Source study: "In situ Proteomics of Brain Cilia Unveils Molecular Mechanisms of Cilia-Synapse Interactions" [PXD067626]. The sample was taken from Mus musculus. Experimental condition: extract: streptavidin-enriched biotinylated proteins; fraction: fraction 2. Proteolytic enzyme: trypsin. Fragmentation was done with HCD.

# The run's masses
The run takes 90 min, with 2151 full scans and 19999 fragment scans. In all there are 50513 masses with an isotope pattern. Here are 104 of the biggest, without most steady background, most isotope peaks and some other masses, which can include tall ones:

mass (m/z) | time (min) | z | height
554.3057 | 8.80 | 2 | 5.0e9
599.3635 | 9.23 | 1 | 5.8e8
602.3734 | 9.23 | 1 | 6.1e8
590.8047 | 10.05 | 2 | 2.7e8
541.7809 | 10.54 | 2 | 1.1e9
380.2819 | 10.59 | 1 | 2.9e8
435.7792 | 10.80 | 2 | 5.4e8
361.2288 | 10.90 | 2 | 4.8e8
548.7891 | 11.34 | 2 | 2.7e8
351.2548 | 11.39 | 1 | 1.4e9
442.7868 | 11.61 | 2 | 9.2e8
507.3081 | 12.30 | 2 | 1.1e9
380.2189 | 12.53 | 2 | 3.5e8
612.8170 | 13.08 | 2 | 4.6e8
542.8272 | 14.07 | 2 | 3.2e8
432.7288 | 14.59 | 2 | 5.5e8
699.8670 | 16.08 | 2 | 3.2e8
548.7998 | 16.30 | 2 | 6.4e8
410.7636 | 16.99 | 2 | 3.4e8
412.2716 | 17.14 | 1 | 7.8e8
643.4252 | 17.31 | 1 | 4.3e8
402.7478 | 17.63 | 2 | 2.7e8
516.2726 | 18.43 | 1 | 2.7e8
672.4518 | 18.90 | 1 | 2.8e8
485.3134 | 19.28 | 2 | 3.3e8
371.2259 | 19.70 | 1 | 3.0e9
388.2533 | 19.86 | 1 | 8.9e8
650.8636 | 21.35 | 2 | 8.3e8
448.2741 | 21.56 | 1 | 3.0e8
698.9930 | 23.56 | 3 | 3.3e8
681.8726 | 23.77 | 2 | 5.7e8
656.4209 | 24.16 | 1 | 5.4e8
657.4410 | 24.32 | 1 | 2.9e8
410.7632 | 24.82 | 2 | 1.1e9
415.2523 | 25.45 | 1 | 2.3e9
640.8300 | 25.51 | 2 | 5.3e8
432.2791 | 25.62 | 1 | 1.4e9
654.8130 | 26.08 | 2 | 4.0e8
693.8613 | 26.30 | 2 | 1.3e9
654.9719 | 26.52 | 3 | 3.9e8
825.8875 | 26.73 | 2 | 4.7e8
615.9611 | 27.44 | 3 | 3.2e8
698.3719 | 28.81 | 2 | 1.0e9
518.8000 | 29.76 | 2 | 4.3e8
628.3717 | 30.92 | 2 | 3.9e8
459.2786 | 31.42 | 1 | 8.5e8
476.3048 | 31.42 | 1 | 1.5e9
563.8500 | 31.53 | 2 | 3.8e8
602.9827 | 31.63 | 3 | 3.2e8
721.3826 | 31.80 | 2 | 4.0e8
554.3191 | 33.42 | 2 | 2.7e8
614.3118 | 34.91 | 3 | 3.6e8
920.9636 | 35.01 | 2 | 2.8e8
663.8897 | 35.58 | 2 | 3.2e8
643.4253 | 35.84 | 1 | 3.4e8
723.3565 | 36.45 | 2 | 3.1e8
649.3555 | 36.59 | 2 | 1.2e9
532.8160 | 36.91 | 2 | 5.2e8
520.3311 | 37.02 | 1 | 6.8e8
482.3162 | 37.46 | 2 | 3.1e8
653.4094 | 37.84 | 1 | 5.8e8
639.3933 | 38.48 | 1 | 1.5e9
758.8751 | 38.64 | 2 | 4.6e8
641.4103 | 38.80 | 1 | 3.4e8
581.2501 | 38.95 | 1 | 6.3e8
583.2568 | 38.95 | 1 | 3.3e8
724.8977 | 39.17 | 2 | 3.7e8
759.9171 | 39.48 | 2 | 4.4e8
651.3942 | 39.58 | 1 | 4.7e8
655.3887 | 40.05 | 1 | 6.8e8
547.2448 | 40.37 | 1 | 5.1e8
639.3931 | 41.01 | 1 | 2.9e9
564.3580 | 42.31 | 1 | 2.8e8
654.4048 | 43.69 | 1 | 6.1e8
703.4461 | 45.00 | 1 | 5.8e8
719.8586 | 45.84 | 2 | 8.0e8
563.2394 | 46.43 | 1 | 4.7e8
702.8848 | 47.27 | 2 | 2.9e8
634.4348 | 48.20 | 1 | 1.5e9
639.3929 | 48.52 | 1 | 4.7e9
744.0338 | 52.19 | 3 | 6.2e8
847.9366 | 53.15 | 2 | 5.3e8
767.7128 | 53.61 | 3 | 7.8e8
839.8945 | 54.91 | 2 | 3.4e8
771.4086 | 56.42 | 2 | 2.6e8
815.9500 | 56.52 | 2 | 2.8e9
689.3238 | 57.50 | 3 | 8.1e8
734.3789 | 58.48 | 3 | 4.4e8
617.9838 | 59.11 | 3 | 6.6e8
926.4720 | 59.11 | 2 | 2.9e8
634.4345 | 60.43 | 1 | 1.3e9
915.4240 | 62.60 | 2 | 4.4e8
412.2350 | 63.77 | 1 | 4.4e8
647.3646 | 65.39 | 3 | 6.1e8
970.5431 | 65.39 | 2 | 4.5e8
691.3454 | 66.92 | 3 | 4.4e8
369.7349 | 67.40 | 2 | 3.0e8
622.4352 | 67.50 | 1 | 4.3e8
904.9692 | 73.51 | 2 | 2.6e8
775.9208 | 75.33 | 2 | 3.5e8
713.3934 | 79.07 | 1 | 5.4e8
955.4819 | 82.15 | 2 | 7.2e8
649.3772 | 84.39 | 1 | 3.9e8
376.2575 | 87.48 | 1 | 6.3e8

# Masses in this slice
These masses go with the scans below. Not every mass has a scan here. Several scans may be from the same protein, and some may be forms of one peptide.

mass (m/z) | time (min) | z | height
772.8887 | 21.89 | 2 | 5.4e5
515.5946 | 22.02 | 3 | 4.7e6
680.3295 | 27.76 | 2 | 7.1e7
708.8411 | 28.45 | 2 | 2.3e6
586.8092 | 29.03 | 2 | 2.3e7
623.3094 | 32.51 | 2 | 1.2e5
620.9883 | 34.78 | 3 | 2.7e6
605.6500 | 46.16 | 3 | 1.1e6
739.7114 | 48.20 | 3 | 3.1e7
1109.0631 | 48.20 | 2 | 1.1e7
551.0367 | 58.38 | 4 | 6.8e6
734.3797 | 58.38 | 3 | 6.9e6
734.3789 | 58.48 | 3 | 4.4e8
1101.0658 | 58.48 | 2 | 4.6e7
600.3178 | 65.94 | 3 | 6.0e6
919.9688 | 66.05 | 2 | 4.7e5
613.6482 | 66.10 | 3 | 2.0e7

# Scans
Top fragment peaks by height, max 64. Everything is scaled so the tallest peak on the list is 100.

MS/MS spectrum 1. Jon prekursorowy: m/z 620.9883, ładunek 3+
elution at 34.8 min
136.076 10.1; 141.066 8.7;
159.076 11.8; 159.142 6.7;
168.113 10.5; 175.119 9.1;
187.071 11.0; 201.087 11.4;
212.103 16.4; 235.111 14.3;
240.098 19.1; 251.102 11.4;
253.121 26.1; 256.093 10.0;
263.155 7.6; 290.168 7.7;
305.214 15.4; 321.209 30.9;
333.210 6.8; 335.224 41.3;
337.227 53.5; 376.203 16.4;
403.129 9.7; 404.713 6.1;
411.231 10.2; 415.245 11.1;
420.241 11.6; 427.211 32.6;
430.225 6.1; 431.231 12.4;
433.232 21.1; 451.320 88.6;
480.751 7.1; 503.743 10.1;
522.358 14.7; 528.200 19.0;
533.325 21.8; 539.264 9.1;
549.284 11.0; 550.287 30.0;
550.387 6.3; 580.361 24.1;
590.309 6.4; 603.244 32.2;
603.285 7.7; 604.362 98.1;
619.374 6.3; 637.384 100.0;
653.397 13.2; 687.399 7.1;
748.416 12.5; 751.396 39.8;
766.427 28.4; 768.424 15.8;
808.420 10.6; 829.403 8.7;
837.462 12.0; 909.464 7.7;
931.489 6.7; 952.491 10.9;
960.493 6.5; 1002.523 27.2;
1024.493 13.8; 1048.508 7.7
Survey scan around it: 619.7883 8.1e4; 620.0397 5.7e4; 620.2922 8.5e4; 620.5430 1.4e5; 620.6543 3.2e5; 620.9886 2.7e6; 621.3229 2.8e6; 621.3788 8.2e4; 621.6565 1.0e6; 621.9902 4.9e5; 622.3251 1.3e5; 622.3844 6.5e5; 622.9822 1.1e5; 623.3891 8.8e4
Candidates, best first:
1) [TMTpro]-DLAM[Oxidation]GTDAEGEK[TMTpro] | firm, 99%
Peak labels:
int(GT-H2O) 141.066
int(GT) 159.076
int(DA) 187.071
int(AE) 201.087
intact tag 305.214
b1 420.241
y1 451.320
b2 533.325
y2 580.361
b3 604.362
y3-H2O 619.374
y3 637.384
b4-CH4SO 687.399
y4-H2O 748.416
b4 751.396
y4 766.427
b5 808.420
y5 837.462
b6 909.464
y6 952.491
b7-CH4SO 960.493
b7 1024.493

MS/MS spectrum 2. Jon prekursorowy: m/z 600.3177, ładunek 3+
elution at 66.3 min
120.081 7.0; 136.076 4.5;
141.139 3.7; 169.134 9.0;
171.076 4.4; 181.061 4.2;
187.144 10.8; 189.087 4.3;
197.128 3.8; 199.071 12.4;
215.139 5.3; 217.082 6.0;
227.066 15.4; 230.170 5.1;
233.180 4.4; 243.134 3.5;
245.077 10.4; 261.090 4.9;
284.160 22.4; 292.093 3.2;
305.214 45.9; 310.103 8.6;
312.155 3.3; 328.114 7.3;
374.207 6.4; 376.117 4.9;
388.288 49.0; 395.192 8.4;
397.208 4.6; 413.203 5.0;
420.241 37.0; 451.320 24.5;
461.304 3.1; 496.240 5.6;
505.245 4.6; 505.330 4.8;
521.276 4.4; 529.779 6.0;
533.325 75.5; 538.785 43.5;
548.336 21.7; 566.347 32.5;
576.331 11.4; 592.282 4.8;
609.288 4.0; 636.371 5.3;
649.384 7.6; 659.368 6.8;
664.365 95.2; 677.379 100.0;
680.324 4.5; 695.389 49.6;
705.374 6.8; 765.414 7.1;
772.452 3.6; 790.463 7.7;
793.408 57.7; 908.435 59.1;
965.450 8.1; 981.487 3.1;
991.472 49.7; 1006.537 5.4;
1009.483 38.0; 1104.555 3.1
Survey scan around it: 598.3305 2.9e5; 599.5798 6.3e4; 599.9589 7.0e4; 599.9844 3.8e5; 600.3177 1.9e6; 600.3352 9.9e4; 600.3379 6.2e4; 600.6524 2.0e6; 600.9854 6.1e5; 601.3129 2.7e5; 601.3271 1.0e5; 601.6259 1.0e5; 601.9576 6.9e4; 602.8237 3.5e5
Candidates, best first:
1) [TMTpro]-DIMEDTIE[Dehydrated]DK[TMTpro] | fair, 80%
2) [TMTpro]-DIMEDTIED[Dehydrated]K[TMTpro] | speculative, 5%
These differ only in where the modification sits.
Peak labels, taking the likeliest candidate:
int(TI-CO) 187.144
int(DT-CO) 189.087
int(TI-H2O) 197.128
int(E[Dehydrated]D-CO) 199.071
int(TI) 215.139
int(DT) 217.082
int(E[Dehydrated]D) 227.066
int(ED) 245.077
int(ME) 261.090
intact tag 305.214
int(MED) 376.117
b1 420.241
y1 451.320
a2 505.330
b2 533.325
y2-H2O 548.336
y2 566.347
a3 636.371
y3-H2O 659.368
b3 664.365
y3 677.379
a4 765.414
y4-H2O 772.452
y4 790.463
b4 793.408
b5 908.435
a6 981.487
b6-H2O 991.472
y6 1006.537
b6 1009.483
b7-H2O 1104.555

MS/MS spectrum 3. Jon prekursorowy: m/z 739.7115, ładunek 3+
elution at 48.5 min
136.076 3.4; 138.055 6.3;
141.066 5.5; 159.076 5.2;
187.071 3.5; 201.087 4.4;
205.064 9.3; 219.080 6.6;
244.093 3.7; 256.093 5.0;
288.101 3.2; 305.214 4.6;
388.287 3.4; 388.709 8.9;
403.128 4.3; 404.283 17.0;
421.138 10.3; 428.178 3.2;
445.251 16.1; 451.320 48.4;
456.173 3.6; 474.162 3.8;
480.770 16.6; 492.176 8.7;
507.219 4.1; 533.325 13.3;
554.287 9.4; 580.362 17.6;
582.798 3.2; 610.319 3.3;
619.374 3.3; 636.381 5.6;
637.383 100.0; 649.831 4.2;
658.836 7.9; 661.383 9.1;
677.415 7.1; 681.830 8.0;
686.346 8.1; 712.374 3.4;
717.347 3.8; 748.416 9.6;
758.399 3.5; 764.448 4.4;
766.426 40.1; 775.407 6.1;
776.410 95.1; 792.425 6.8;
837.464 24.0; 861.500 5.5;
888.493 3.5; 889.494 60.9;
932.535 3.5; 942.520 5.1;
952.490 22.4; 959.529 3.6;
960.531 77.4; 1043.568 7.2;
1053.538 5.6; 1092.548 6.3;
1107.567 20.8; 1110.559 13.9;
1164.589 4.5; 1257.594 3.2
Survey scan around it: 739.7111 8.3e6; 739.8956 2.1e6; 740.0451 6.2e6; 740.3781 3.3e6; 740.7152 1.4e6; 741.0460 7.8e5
Relative to scan 1, the neutral mass is about 356.17 Da heavier. Shared peaks include scan 1's y1, y2, y3, y4, y5 and y6. Shifted by that mass: that scan's b1 to 776.410 (b4 here), b2 to 889.494 (b5 here), b3 to 960.531 (b6 here), b4 to 1107.567 (b7 here), b5 to 1164.589 (b8 here).
Candidates, best first:
1) [TMTpro]-VEQDLAM[Oxidation]GTDAEGEK[TMTpro] | firm, 99%
Peak labels:
int(GT-H2O) 141.066
int(GT) 159.076
int(DA) 187.071
int(AE) 201.087
int(M[Oxidation]G) 205.064
int(AM[Oxidation]) 219.080
int(QD) 244.093
intact tag 305.214
b1 404.283
int(M[Oxidation]GTD) 421.138
y1 451.320
b2 533.325
y2 580.362
y3-H2O 619.374
y3 637.383
b3 661.383
y4-H2O 748.416
b4-H2O 758.399
y4 766.426
b4 776.410
y5 837.464
a5 861.500
b5 889.494
a6 932.535
b6-H2O 942.520
y6 952.490
b6 960.531
b7-CH4SO 1043.568
y7 1053.538
y8-H2O 1092.548
b7 1107.567
y8 1110.559
b8 1164.589
y9 1257.594

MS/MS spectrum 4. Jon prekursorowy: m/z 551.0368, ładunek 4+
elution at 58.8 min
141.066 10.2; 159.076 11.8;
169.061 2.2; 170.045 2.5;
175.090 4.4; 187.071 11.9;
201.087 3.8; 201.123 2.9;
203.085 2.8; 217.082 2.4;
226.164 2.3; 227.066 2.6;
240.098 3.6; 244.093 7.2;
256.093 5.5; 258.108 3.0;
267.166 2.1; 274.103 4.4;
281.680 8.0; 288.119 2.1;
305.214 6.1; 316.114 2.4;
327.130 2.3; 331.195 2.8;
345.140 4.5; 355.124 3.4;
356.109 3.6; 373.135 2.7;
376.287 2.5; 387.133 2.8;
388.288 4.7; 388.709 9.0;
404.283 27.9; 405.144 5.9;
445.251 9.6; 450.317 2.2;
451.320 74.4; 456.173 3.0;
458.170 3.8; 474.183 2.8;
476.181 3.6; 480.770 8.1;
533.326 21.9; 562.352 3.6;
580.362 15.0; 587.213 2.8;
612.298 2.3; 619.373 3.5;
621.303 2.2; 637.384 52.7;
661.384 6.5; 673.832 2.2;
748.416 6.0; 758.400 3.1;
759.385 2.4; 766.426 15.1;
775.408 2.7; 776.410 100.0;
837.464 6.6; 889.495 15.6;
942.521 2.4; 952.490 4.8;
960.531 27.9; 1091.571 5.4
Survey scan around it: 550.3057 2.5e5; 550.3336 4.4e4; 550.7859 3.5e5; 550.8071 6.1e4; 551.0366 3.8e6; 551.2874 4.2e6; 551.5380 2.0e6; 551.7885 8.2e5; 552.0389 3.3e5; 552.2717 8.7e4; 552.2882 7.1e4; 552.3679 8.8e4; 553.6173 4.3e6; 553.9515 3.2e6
Relative to scan 3, the neutral mass is about 15.99 Da lighter. Recurring here: scan 3's b5, b6, y1, y2, y3, y4, y5 and y6. Shifted by that mass: that scan's b7 to 1091.571.
Candidates, best first:
1) [TMTpro]-VEQDLAMGTDAEGEK[TMTpro] | firm, 99%
Peak labels:
int(GT-H2O) 141.066
int(GT) 159.076
int(AM-CO) 175.090
int(DA) 187.071
int(AE) 201.087
int(AM) 203.085
int(TD) 217.082
y1²⁺ 226.164
int(EQ-H2O) 240.098
int(QD) 244.093
int(GTD-H2O) 256.093
int(EQ) 258.108
int(GTD) 274.103
y2-H2O²⁺ 281.680
int(TDA) 288.119
intact tag 305.214
int(DAE) 316.114
int(GTDA) 345.140
int(EQD-H2O) 355.124
int(EQD) 373.135
a1 376.287
b1 404.283
int(MGTD) 405.144
y1 451.320
b2 533.326
y2-H2O 562.352
y2 580.362
y9-H2O²⁺ 612.298
y3-H2O 619.373
y9²⁺ 621.303
y3 637.384
b3 661.384
y4-H2O 748.416
b4-H2O 758.400
b4-NH3 759.385
y4 766.426
b4 776.410
y5 837.464
b5 889.495
b6-H2O 942.521
y6 952.490
b6 960.531
b7 1091.571

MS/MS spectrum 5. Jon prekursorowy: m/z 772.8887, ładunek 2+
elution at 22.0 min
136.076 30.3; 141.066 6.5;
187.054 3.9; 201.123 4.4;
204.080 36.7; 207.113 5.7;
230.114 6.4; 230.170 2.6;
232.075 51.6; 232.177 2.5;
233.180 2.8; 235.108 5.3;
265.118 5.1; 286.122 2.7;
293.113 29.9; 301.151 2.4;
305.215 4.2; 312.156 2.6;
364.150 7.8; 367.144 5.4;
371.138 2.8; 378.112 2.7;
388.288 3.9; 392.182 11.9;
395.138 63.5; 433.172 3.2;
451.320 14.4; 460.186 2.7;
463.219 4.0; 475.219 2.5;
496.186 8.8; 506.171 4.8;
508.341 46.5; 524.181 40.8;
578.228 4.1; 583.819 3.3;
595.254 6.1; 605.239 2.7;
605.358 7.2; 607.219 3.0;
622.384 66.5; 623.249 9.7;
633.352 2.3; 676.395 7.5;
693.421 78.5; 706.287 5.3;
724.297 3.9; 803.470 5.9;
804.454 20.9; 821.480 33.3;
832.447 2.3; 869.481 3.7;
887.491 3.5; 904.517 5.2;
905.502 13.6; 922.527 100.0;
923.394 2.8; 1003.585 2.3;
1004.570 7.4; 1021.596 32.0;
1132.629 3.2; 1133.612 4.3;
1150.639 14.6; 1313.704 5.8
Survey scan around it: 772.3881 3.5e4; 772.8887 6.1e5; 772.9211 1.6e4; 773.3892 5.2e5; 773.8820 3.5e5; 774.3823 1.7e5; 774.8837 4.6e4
Candidates, best first:
1) C[Carbamidomethyl]AYEVTQANGK[TMTpro] | firm, 99%
Peak labels:
Imm-Y 136.076
int(VT) 201.123
a2 204.080
int(AY-CO) 207.113
int(TQ) 230.114
b2 232.075
int(AY) 235.108
int(YE-CO) 265.118
int(YE) 293.113
int(TQA) 301.151
intact tag 305.215
int(AYE) 364.150
a3 367.144
int(YEV) 392.182
b3 395.138
y1 451.320
int(AYEV) 463.219
a4 496.186
b4-H2O 506.171
y2 508.341
b4 524.181
a5 595.254
b5-H2O 605.239
y3-NH3 605.358
y3 622.384
b5 623.249
y4-NH3 676.395
y4 693.421
b6-H2O 706.287
b6 724.297
y5-NH3 804.454
y5 821.480
y6-H2O 904.517
y6-NH3 905.502
y6 922.527
b8 923.394
y7-H2O 1003.585
y7-NH3 1004.570
y7 1021.596
y8-H2O 1132.629
y8-NH3 1133.612
y8 1150.639
y9 1313.704

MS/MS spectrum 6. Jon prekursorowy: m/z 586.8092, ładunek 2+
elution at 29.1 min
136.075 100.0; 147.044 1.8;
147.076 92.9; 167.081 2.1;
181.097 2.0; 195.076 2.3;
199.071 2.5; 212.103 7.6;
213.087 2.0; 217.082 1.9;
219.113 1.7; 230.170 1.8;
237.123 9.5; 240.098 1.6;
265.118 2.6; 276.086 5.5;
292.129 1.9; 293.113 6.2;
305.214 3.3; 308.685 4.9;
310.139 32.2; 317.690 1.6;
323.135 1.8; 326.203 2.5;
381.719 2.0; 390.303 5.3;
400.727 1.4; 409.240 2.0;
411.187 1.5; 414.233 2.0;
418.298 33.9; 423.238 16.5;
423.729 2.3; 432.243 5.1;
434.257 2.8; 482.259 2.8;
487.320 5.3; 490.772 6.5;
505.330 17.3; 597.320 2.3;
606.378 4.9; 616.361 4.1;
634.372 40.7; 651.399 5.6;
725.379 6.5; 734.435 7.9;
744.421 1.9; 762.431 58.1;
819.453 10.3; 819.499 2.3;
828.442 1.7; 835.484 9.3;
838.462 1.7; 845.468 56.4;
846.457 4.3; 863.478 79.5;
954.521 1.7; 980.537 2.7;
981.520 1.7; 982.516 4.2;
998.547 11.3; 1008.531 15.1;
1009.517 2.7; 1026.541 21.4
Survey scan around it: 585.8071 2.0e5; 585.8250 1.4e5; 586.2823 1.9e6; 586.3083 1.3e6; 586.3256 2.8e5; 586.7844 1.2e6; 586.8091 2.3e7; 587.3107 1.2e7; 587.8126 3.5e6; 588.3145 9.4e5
Candidates, best first:
1) [TMTpro]-ISEQTYQ | firm, 99%
Peak labels:
Imm-Y 136.075
y1 147.076
int(SE-H2O) 199.071
int(SE) 217.082
int(TY-CO) 237.123
int(TY) 265.118
y2-H2O 292.129
y2-NH3 293.113
intact tag 305.214
y2 310.139
a1 390.303
y3 411.187
b1 418.298
b2-H2O 487.320
b2 505.330
a3 606.378
b3-H2O 616.361
b3 634.372
a4 734.435
b4-H2O 744.421
b4 762.431
a5 835.484
b5-H2O 845.468
b5-NH3 846.457
b5 863.478
a6 998.547
b6-H2O 1008.531
b6-NH3 1009.517
b6 1026.541

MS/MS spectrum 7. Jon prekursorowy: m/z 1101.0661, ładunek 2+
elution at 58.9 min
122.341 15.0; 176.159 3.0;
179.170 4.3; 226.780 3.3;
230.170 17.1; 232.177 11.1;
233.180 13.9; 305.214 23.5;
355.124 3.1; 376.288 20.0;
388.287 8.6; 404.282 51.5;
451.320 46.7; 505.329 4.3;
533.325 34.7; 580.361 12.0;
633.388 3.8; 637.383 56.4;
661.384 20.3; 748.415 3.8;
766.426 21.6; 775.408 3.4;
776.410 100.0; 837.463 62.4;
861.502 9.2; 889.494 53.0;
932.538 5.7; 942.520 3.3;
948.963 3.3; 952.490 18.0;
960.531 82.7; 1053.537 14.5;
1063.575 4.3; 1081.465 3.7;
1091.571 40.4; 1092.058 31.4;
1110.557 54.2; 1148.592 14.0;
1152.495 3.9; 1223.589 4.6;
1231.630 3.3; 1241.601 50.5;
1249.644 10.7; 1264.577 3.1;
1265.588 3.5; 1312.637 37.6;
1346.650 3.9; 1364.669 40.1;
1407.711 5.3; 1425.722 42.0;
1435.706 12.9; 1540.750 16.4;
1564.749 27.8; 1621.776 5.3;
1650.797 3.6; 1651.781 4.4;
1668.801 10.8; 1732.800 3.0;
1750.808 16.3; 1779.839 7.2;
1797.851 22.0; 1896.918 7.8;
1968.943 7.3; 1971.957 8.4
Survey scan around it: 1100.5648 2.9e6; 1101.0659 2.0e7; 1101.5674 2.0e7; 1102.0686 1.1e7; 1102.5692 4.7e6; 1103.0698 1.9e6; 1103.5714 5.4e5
Same neutral mass as scan 4, in a different charge state and at about the same time. Shared peaks include scan 4's b6, b7, y1, y2, y3, y4, y5 and y6.
Candidates, best first:
1) [TMTpro]-VEQDLAMGTDAEGEK[TMTpro] | firm, 99%
Peak labels:
intact tag 305.214
a1 376.288
b1 404.282
y1 451.320
a2 505.329
b2 533.325
y2 580.361
a3 633.388
y3 637.383
b3 661.384
y4-H2O 748.415
y4 766.426
b4 776.410
y5 837.463
a5 861.502
b5 889.494
a6 932.538
b6-H2O 942.520
y6 952.490
b6 960.531
y7 1053.537
a7 1063.575
b7 1091.571
precursor-H2O²⁺ 1092.058
y8 1110.557
b8 1148.592
y9-H2O 1223.589
b9-H2O 1231.630
y9 1241.601
b9 1249.644
y10 1312.637
b10-H2O 1346.650
b10 1364.669
y11-H2O 1407.711
y11 1425.722
b11 1435.706
y12 1540.750
b12 1564.749
b13 1621.776
y13-H2O 1650.797
y13-NH3 1651.781
y13 1668.801
b14-H2O 1732.800
b14 1750.808
y14-H2O 1779.839
y14 1797.851

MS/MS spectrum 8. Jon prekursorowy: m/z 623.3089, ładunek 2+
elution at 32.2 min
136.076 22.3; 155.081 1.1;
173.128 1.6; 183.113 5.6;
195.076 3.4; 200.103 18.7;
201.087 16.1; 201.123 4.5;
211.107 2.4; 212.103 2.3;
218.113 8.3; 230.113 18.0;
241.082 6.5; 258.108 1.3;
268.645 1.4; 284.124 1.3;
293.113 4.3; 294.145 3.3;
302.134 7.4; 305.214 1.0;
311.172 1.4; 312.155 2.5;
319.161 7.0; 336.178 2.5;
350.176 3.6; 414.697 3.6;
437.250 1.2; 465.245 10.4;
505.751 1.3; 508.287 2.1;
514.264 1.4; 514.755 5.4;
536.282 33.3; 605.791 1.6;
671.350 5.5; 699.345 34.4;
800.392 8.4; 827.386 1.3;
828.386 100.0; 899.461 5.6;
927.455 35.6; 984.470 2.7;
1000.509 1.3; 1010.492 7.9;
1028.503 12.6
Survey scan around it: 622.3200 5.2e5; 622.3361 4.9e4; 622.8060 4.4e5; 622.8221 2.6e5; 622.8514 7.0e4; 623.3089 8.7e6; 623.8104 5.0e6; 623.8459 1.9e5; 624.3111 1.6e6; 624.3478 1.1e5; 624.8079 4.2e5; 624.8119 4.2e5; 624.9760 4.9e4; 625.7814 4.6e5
Candidates, best first:
1) [TMTpro]-C[Carbamidomethyl]AYEVTQA | firm, 99%
Peak labels:
Imm-Y 136.076
int(VT-CO) 173.128
int(VT-H2O) 183.113
y2-H2O 200.103
y2-NH3 201.087
int(VT) 201.123
int(TQ-H2O) 212.103
y2 218.113
int(TQ) 230.113
int(YE) 293.113
y3-NH3 302.134
intact tag 305.214
y3 319.161
a1 437.250
b1 465.245
a2 508.287
b2 536.282
a3 671.350
b3 699.345
a4 800.392
b4 828.386
a5 899.461
b5 927.455
a6 1000.509
b6-H2O 1010.492
b6 1028.503

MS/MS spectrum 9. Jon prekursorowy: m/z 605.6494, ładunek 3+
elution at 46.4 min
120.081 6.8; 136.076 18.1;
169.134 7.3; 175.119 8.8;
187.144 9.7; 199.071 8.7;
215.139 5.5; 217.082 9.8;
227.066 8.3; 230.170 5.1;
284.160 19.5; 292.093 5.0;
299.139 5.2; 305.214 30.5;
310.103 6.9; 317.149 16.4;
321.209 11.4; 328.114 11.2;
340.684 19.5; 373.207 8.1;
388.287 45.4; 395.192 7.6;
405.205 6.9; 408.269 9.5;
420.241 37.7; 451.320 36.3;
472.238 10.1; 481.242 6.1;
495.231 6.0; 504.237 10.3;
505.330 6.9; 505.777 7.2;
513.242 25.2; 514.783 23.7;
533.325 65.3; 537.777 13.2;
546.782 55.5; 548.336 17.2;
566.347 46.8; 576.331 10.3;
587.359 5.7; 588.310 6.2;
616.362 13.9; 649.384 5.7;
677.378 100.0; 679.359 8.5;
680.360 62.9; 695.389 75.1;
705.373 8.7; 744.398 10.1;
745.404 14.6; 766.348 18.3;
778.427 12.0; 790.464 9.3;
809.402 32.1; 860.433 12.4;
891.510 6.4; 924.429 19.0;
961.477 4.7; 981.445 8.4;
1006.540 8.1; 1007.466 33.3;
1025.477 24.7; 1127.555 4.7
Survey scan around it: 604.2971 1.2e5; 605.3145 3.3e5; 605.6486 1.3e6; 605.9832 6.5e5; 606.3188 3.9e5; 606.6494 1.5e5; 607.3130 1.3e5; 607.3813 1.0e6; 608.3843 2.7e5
Candidates, best first: no reliable match

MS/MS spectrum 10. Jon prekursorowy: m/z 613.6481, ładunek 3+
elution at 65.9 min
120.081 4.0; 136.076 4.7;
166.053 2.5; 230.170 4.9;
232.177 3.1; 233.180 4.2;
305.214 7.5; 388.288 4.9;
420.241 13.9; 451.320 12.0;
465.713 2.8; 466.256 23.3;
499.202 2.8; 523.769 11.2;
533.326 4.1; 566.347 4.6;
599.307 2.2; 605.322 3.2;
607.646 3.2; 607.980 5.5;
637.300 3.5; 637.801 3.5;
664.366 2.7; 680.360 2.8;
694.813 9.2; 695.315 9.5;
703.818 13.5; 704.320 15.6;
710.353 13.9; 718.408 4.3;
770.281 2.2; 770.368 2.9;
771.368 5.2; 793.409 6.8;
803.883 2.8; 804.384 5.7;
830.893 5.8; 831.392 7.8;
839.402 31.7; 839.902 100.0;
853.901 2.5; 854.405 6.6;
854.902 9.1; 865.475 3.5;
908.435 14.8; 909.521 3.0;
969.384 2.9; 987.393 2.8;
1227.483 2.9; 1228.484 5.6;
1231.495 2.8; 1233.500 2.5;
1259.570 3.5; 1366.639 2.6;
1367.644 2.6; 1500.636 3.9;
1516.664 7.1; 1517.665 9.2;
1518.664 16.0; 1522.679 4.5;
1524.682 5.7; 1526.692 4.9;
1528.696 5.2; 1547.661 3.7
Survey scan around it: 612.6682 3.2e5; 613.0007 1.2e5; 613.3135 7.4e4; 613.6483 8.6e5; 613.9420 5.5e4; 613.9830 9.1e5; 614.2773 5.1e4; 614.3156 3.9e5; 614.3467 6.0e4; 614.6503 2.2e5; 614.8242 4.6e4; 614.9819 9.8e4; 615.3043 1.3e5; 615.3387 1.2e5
Candidates, best first:
1) [TMTpro]-DIMEDTIEDK[TMTpro] with a sodium ion in place of a proton (+21.982 Da) (unlocalised) | good, 90%
Peak labels:
intact tag 305.214
b1 420.241
y1 451.320
y5²⁺ 466.256
y6²⁺ 523.769
b2 533.326
y2 566.347
precursor-H2O³⁺ 607.646
precursor-H2O³⁺+i 607.980
b3 664.366
y9²⁺ 710.353
b4 793.409
b5 908.435

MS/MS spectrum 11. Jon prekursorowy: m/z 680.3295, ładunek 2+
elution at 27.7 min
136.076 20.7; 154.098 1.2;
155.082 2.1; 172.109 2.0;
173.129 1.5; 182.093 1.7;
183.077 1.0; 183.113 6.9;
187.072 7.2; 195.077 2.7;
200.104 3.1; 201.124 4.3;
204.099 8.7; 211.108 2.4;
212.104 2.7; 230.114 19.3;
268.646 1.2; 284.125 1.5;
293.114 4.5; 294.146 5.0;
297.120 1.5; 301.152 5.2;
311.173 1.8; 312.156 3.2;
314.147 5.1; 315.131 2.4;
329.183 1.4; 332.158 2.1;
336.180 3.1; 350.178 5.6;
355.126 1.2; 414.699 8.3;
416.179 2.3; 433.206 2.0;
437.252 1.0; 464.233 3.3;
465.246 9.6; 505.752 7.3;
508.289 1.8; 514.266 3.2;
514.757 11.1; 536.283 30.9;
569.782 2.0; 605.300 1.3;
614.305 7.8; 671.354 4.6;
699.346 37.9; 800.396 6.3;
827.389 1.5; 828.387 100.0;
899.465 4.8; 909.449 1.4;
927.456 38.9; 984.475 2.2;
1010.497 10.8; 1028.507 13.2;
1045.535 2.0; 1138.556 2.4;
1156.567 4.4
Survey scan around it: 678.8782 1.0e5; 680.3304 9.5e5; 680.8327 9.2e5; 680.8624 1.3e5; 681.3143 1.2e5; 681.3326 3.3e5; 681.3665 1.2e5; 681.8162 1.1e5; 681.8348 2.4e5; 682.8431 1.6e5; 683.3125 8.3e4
Relative to scan 8, the neutral mass is about 114.04 Da heavier. The peaks in common include that scan's b1, b2, b3, b4, b5 and b6. Shifted by that mass: that scan's y2 to 332.158 (y3 here), y3 to 433.206 (y4 here).
Candidates, best first:
1) [TMTpro]-C[Carbamidomethyl]AYEVTQAN | firm, 99%
Peak labels:
Imm-Y 136.076
int(QA-CO) 172.109
int(VT-CO) 173.129
int(VT-H2O) 183.113
y2-NH3 187.072
int(QA) 200.104
int(VT) 201.124
y2 204.099
int(TQ-H2O) 212.104
int(TQ) 230.114
int(YE) 293.114
int(TQA) 301.152
int(VTQ-H2O) 311.173
y3-H2O 314.147
y3-NH3 315.131
int(VTQ) 329.183
y3 332.158
y4-NH3 416.179
y4 433.206
a1 437.252
b1 465.246
a2 508.289
y5-H2O 514.266
b2 536.283
a3 671.354
b3 699.346
a4 800.396
b4 828.387
a5 899.465
b5-H2O 909.449
b5 927.456
b6-H2O 1010.497
b6 1028.507
b7-H2O 1138.556
b7 1156.567

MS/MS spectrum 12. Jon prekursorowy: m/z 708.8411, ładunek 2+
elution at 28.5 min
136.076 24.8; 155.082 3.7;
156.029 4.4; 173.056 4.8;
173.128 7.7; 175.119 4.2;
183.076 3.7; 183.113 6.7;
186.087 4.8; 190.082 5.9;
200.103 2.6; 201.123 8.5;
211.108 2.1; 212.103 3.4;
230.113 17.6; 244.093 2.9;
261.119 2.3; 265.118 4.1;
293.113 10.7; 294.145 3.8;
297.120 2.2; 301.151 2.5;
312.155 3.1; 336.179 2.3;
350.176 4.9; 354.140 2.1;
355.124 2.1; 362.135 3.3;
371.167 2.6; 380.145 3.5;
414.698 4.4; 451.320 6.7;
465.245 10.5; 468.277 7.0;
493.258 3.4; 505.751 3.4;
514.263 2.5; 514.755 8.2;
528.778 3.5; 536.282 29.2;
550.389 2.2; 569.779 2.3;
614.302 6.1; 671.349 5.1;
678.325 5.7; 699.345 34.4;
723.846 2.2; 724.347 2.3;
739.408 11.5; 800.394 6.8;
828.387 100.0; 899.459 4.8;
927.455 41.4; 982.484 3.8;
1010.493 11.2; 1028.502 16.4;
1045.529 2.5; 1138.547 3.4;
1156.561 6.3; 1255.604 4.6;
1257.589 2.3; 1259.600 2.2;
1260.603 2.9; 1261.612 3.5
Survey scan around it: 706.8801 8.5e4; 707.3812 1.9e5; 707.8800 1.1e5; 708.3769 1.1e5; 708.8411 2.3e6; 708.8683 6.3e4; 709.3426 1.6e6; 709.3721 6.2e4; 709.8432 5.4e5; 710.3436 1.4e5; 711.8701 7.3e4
Compared with scan 11, the neutral mass is about 57.02 Da heavier. Recurring here: that scan's b1, b2, b3, b4, b5, b6 and b7. Moved by the same mass: that scan's y2 to 261.119 (y3 here).
Candidates, best first:
1) [TMTpro]-C[Carbamidomethyl]AYEVTQANG | firm, 99%
Peak labels:
Imm-Y 136.076
y2-NH3 173.056
int(VT-CO) 173.128
int(VT-H2O) 183.113
int(AN) 186.087
y2 190.082
int(QA) 200.103
int(VT) 201.123
int(TQ-H2O) 212.103
int(TQ) 230.113
y3-NH3 244.093
y3 261.119
int(YE-CO) 265.118
int(YE) 293.113
int(TQA) 301.151
y4-H2O 371.167
b1 465.245
b2 536.282
a3 671.349
b3 699.345
a4 800.394
b4 828.387
a5 899.459
b5 927.455
b6-H2O 1010.493
b6 1028.502
b7-H2O 1138.547
b7 1156.561

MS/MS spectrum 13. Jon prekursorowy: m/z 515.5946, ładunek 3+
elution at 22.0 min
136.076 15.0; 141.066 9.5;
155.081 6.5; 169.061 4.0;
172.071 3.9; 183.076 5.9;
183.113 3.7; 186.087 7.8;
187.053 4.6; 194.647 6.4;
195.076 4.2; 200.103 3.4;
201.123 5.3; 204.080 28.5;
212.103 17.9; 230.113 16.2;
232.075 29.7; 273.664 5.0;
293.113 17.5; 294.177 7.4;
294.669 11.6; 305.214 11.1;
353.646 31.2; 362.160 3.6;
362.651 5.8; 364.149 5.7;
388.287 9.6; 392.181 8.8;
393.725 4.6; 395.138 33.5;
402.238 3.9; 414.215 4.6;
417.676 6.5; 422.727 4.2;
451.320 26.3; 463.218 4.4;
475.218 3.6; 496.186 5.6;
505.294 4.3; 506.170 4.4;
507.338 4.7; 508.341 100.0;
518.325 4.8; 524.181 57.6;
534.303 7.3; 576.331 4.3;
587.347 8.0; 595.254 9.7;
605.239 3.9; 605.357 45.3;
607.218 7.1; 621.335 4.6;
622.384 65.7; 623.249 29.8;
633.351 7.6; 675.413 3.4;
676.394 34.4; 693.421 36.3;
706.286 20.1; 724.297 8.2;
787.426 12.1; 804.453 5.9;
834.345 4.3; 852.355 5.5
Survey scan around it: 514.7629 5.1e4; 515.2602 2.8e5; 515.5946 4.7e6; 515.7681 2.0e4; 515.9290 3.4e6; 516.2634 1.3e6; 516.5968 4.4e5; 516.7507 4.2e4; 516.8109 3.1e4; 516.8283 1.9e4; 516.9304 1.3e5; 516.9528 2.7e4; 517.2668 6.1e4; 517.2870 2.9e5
The same neutral mass as scan 5, in a different charge state and at about the same time. Recurring here: scan 5's b3, b4, b5, b6, y1, y2, y3 and y4.
Candidates, best first:
1) C[Carbamidomethyl]AYEVTQANGK[TMTpro] | firm, 99%
Peak labels:
Imm-Y 136.076
int(NG) 172.071
int(VT-H2O) 183.113
int(AN) 186.087
int(QA) 200.103
int(VT) 201.123
a2 204.080
int(TQ-H2O) 212.103
int(TQ) 230.113
b2 232.075
int(YE) 293.113
intact tag 305.214
int(AYE) 364.149
int(YEV) 392.181
b3 395.138
y1 451.320
int(AYEV) 463.218
a4 496.186
b4-H2O 506.170
y2 508.341
b4 524.181
a5 595.254
b5-H2O 605.239
y3-NH3 605.357
y3 622.384
b5 623.249
y4-H2O 675.413
y4-NH3 676.394
y4 693.421
b6-H2O 706.286
b6 724.297
y5-NH3 804.453
b7-H2O 834.345
b7 852.355

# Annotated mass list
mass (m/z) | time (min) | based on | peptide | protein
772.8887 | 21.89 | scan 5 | C[Carbamidomethyl]AYEVTQANGK[TMTpro] | Stxbp1
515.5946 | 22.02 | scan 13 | C[Carbamidomethyl]AYEVTQANGK[TMTpro] | Stxbp1
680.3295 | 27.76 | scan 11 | [TMTpro]-C[Carbamidomethyl]AYEVTQAN | Stxbp1
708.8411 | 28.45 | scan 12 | [TMTpro]-C[Carbamidomethyl]AYEVTQANG | Stxbp1
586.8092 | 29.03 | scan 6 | [TMTpro]-ISEQTYQ | Stxbp1
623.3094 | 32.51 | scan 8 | [TMTpro]-C[Carbamidomethyl]AYEVTQA | Stxbp1
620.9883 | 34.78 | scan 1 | [TMTpro]-DLAM[Oxidation]GTDAEGEK[TMTpro] | Stxbp1
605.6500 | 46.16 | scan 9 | unassigned | -
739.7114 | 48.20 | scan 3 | [TMTpro]-VEQDLAM[Oxidation]GTDAEGEK[TMTpro] | Stxbp1
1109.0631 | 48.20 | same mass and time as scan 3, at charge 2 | [TMTpro]-VEQDLAM[Oxidation]GTDAEGEK[TMTpro] | Stxbp1
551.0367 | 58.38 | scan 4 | [TMTpro]-VEQDLAMGTDAEGEK[TMTpro] | Stxbp1
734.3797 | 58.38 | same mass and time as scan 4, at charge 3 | [TMTpro]-VEQDLAMGTDAEGEK[TMTpro] | Stxbp1
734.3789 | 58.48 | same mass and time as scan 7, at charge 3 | [TMTpro]-VEQDLAMGTDAEGEK[TMTpro] | Stxbp1
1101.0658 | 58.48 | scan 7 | [TMTpro]-VEQDLAMGTDAEGEK[TMTpro] | Stxbp1
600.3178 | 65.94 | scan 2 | [TMTpro]-DIMEDTIE[Dehydrated]DK[TMTpro] (site uncertain) | Stxbp1
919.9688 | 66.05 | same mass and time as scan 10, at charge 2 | [TMTpro]-DIMEDTIEDK[TMTpro], carrying a sodium ion in place of a proton (+21.982 Da) at an undetermined site | Stxbp1
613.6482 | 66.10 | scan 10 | [TMTpro]-DIMEDTIEDK[TMTpro] with a sodium ion in place of a proton (+21.982 Da) (unlocalised) | Stxbp1

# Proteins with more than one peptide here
- Scans 1, 2, 3, 4, 5, 6, 7, 8, 10, 11, 12 and 13: 8 peptides of Syntaxin-binding protein 1 (Stxbp1, O08599). These scans cover residues 368-382, 468-474, 484-493 and 552-562 of its 594 residues.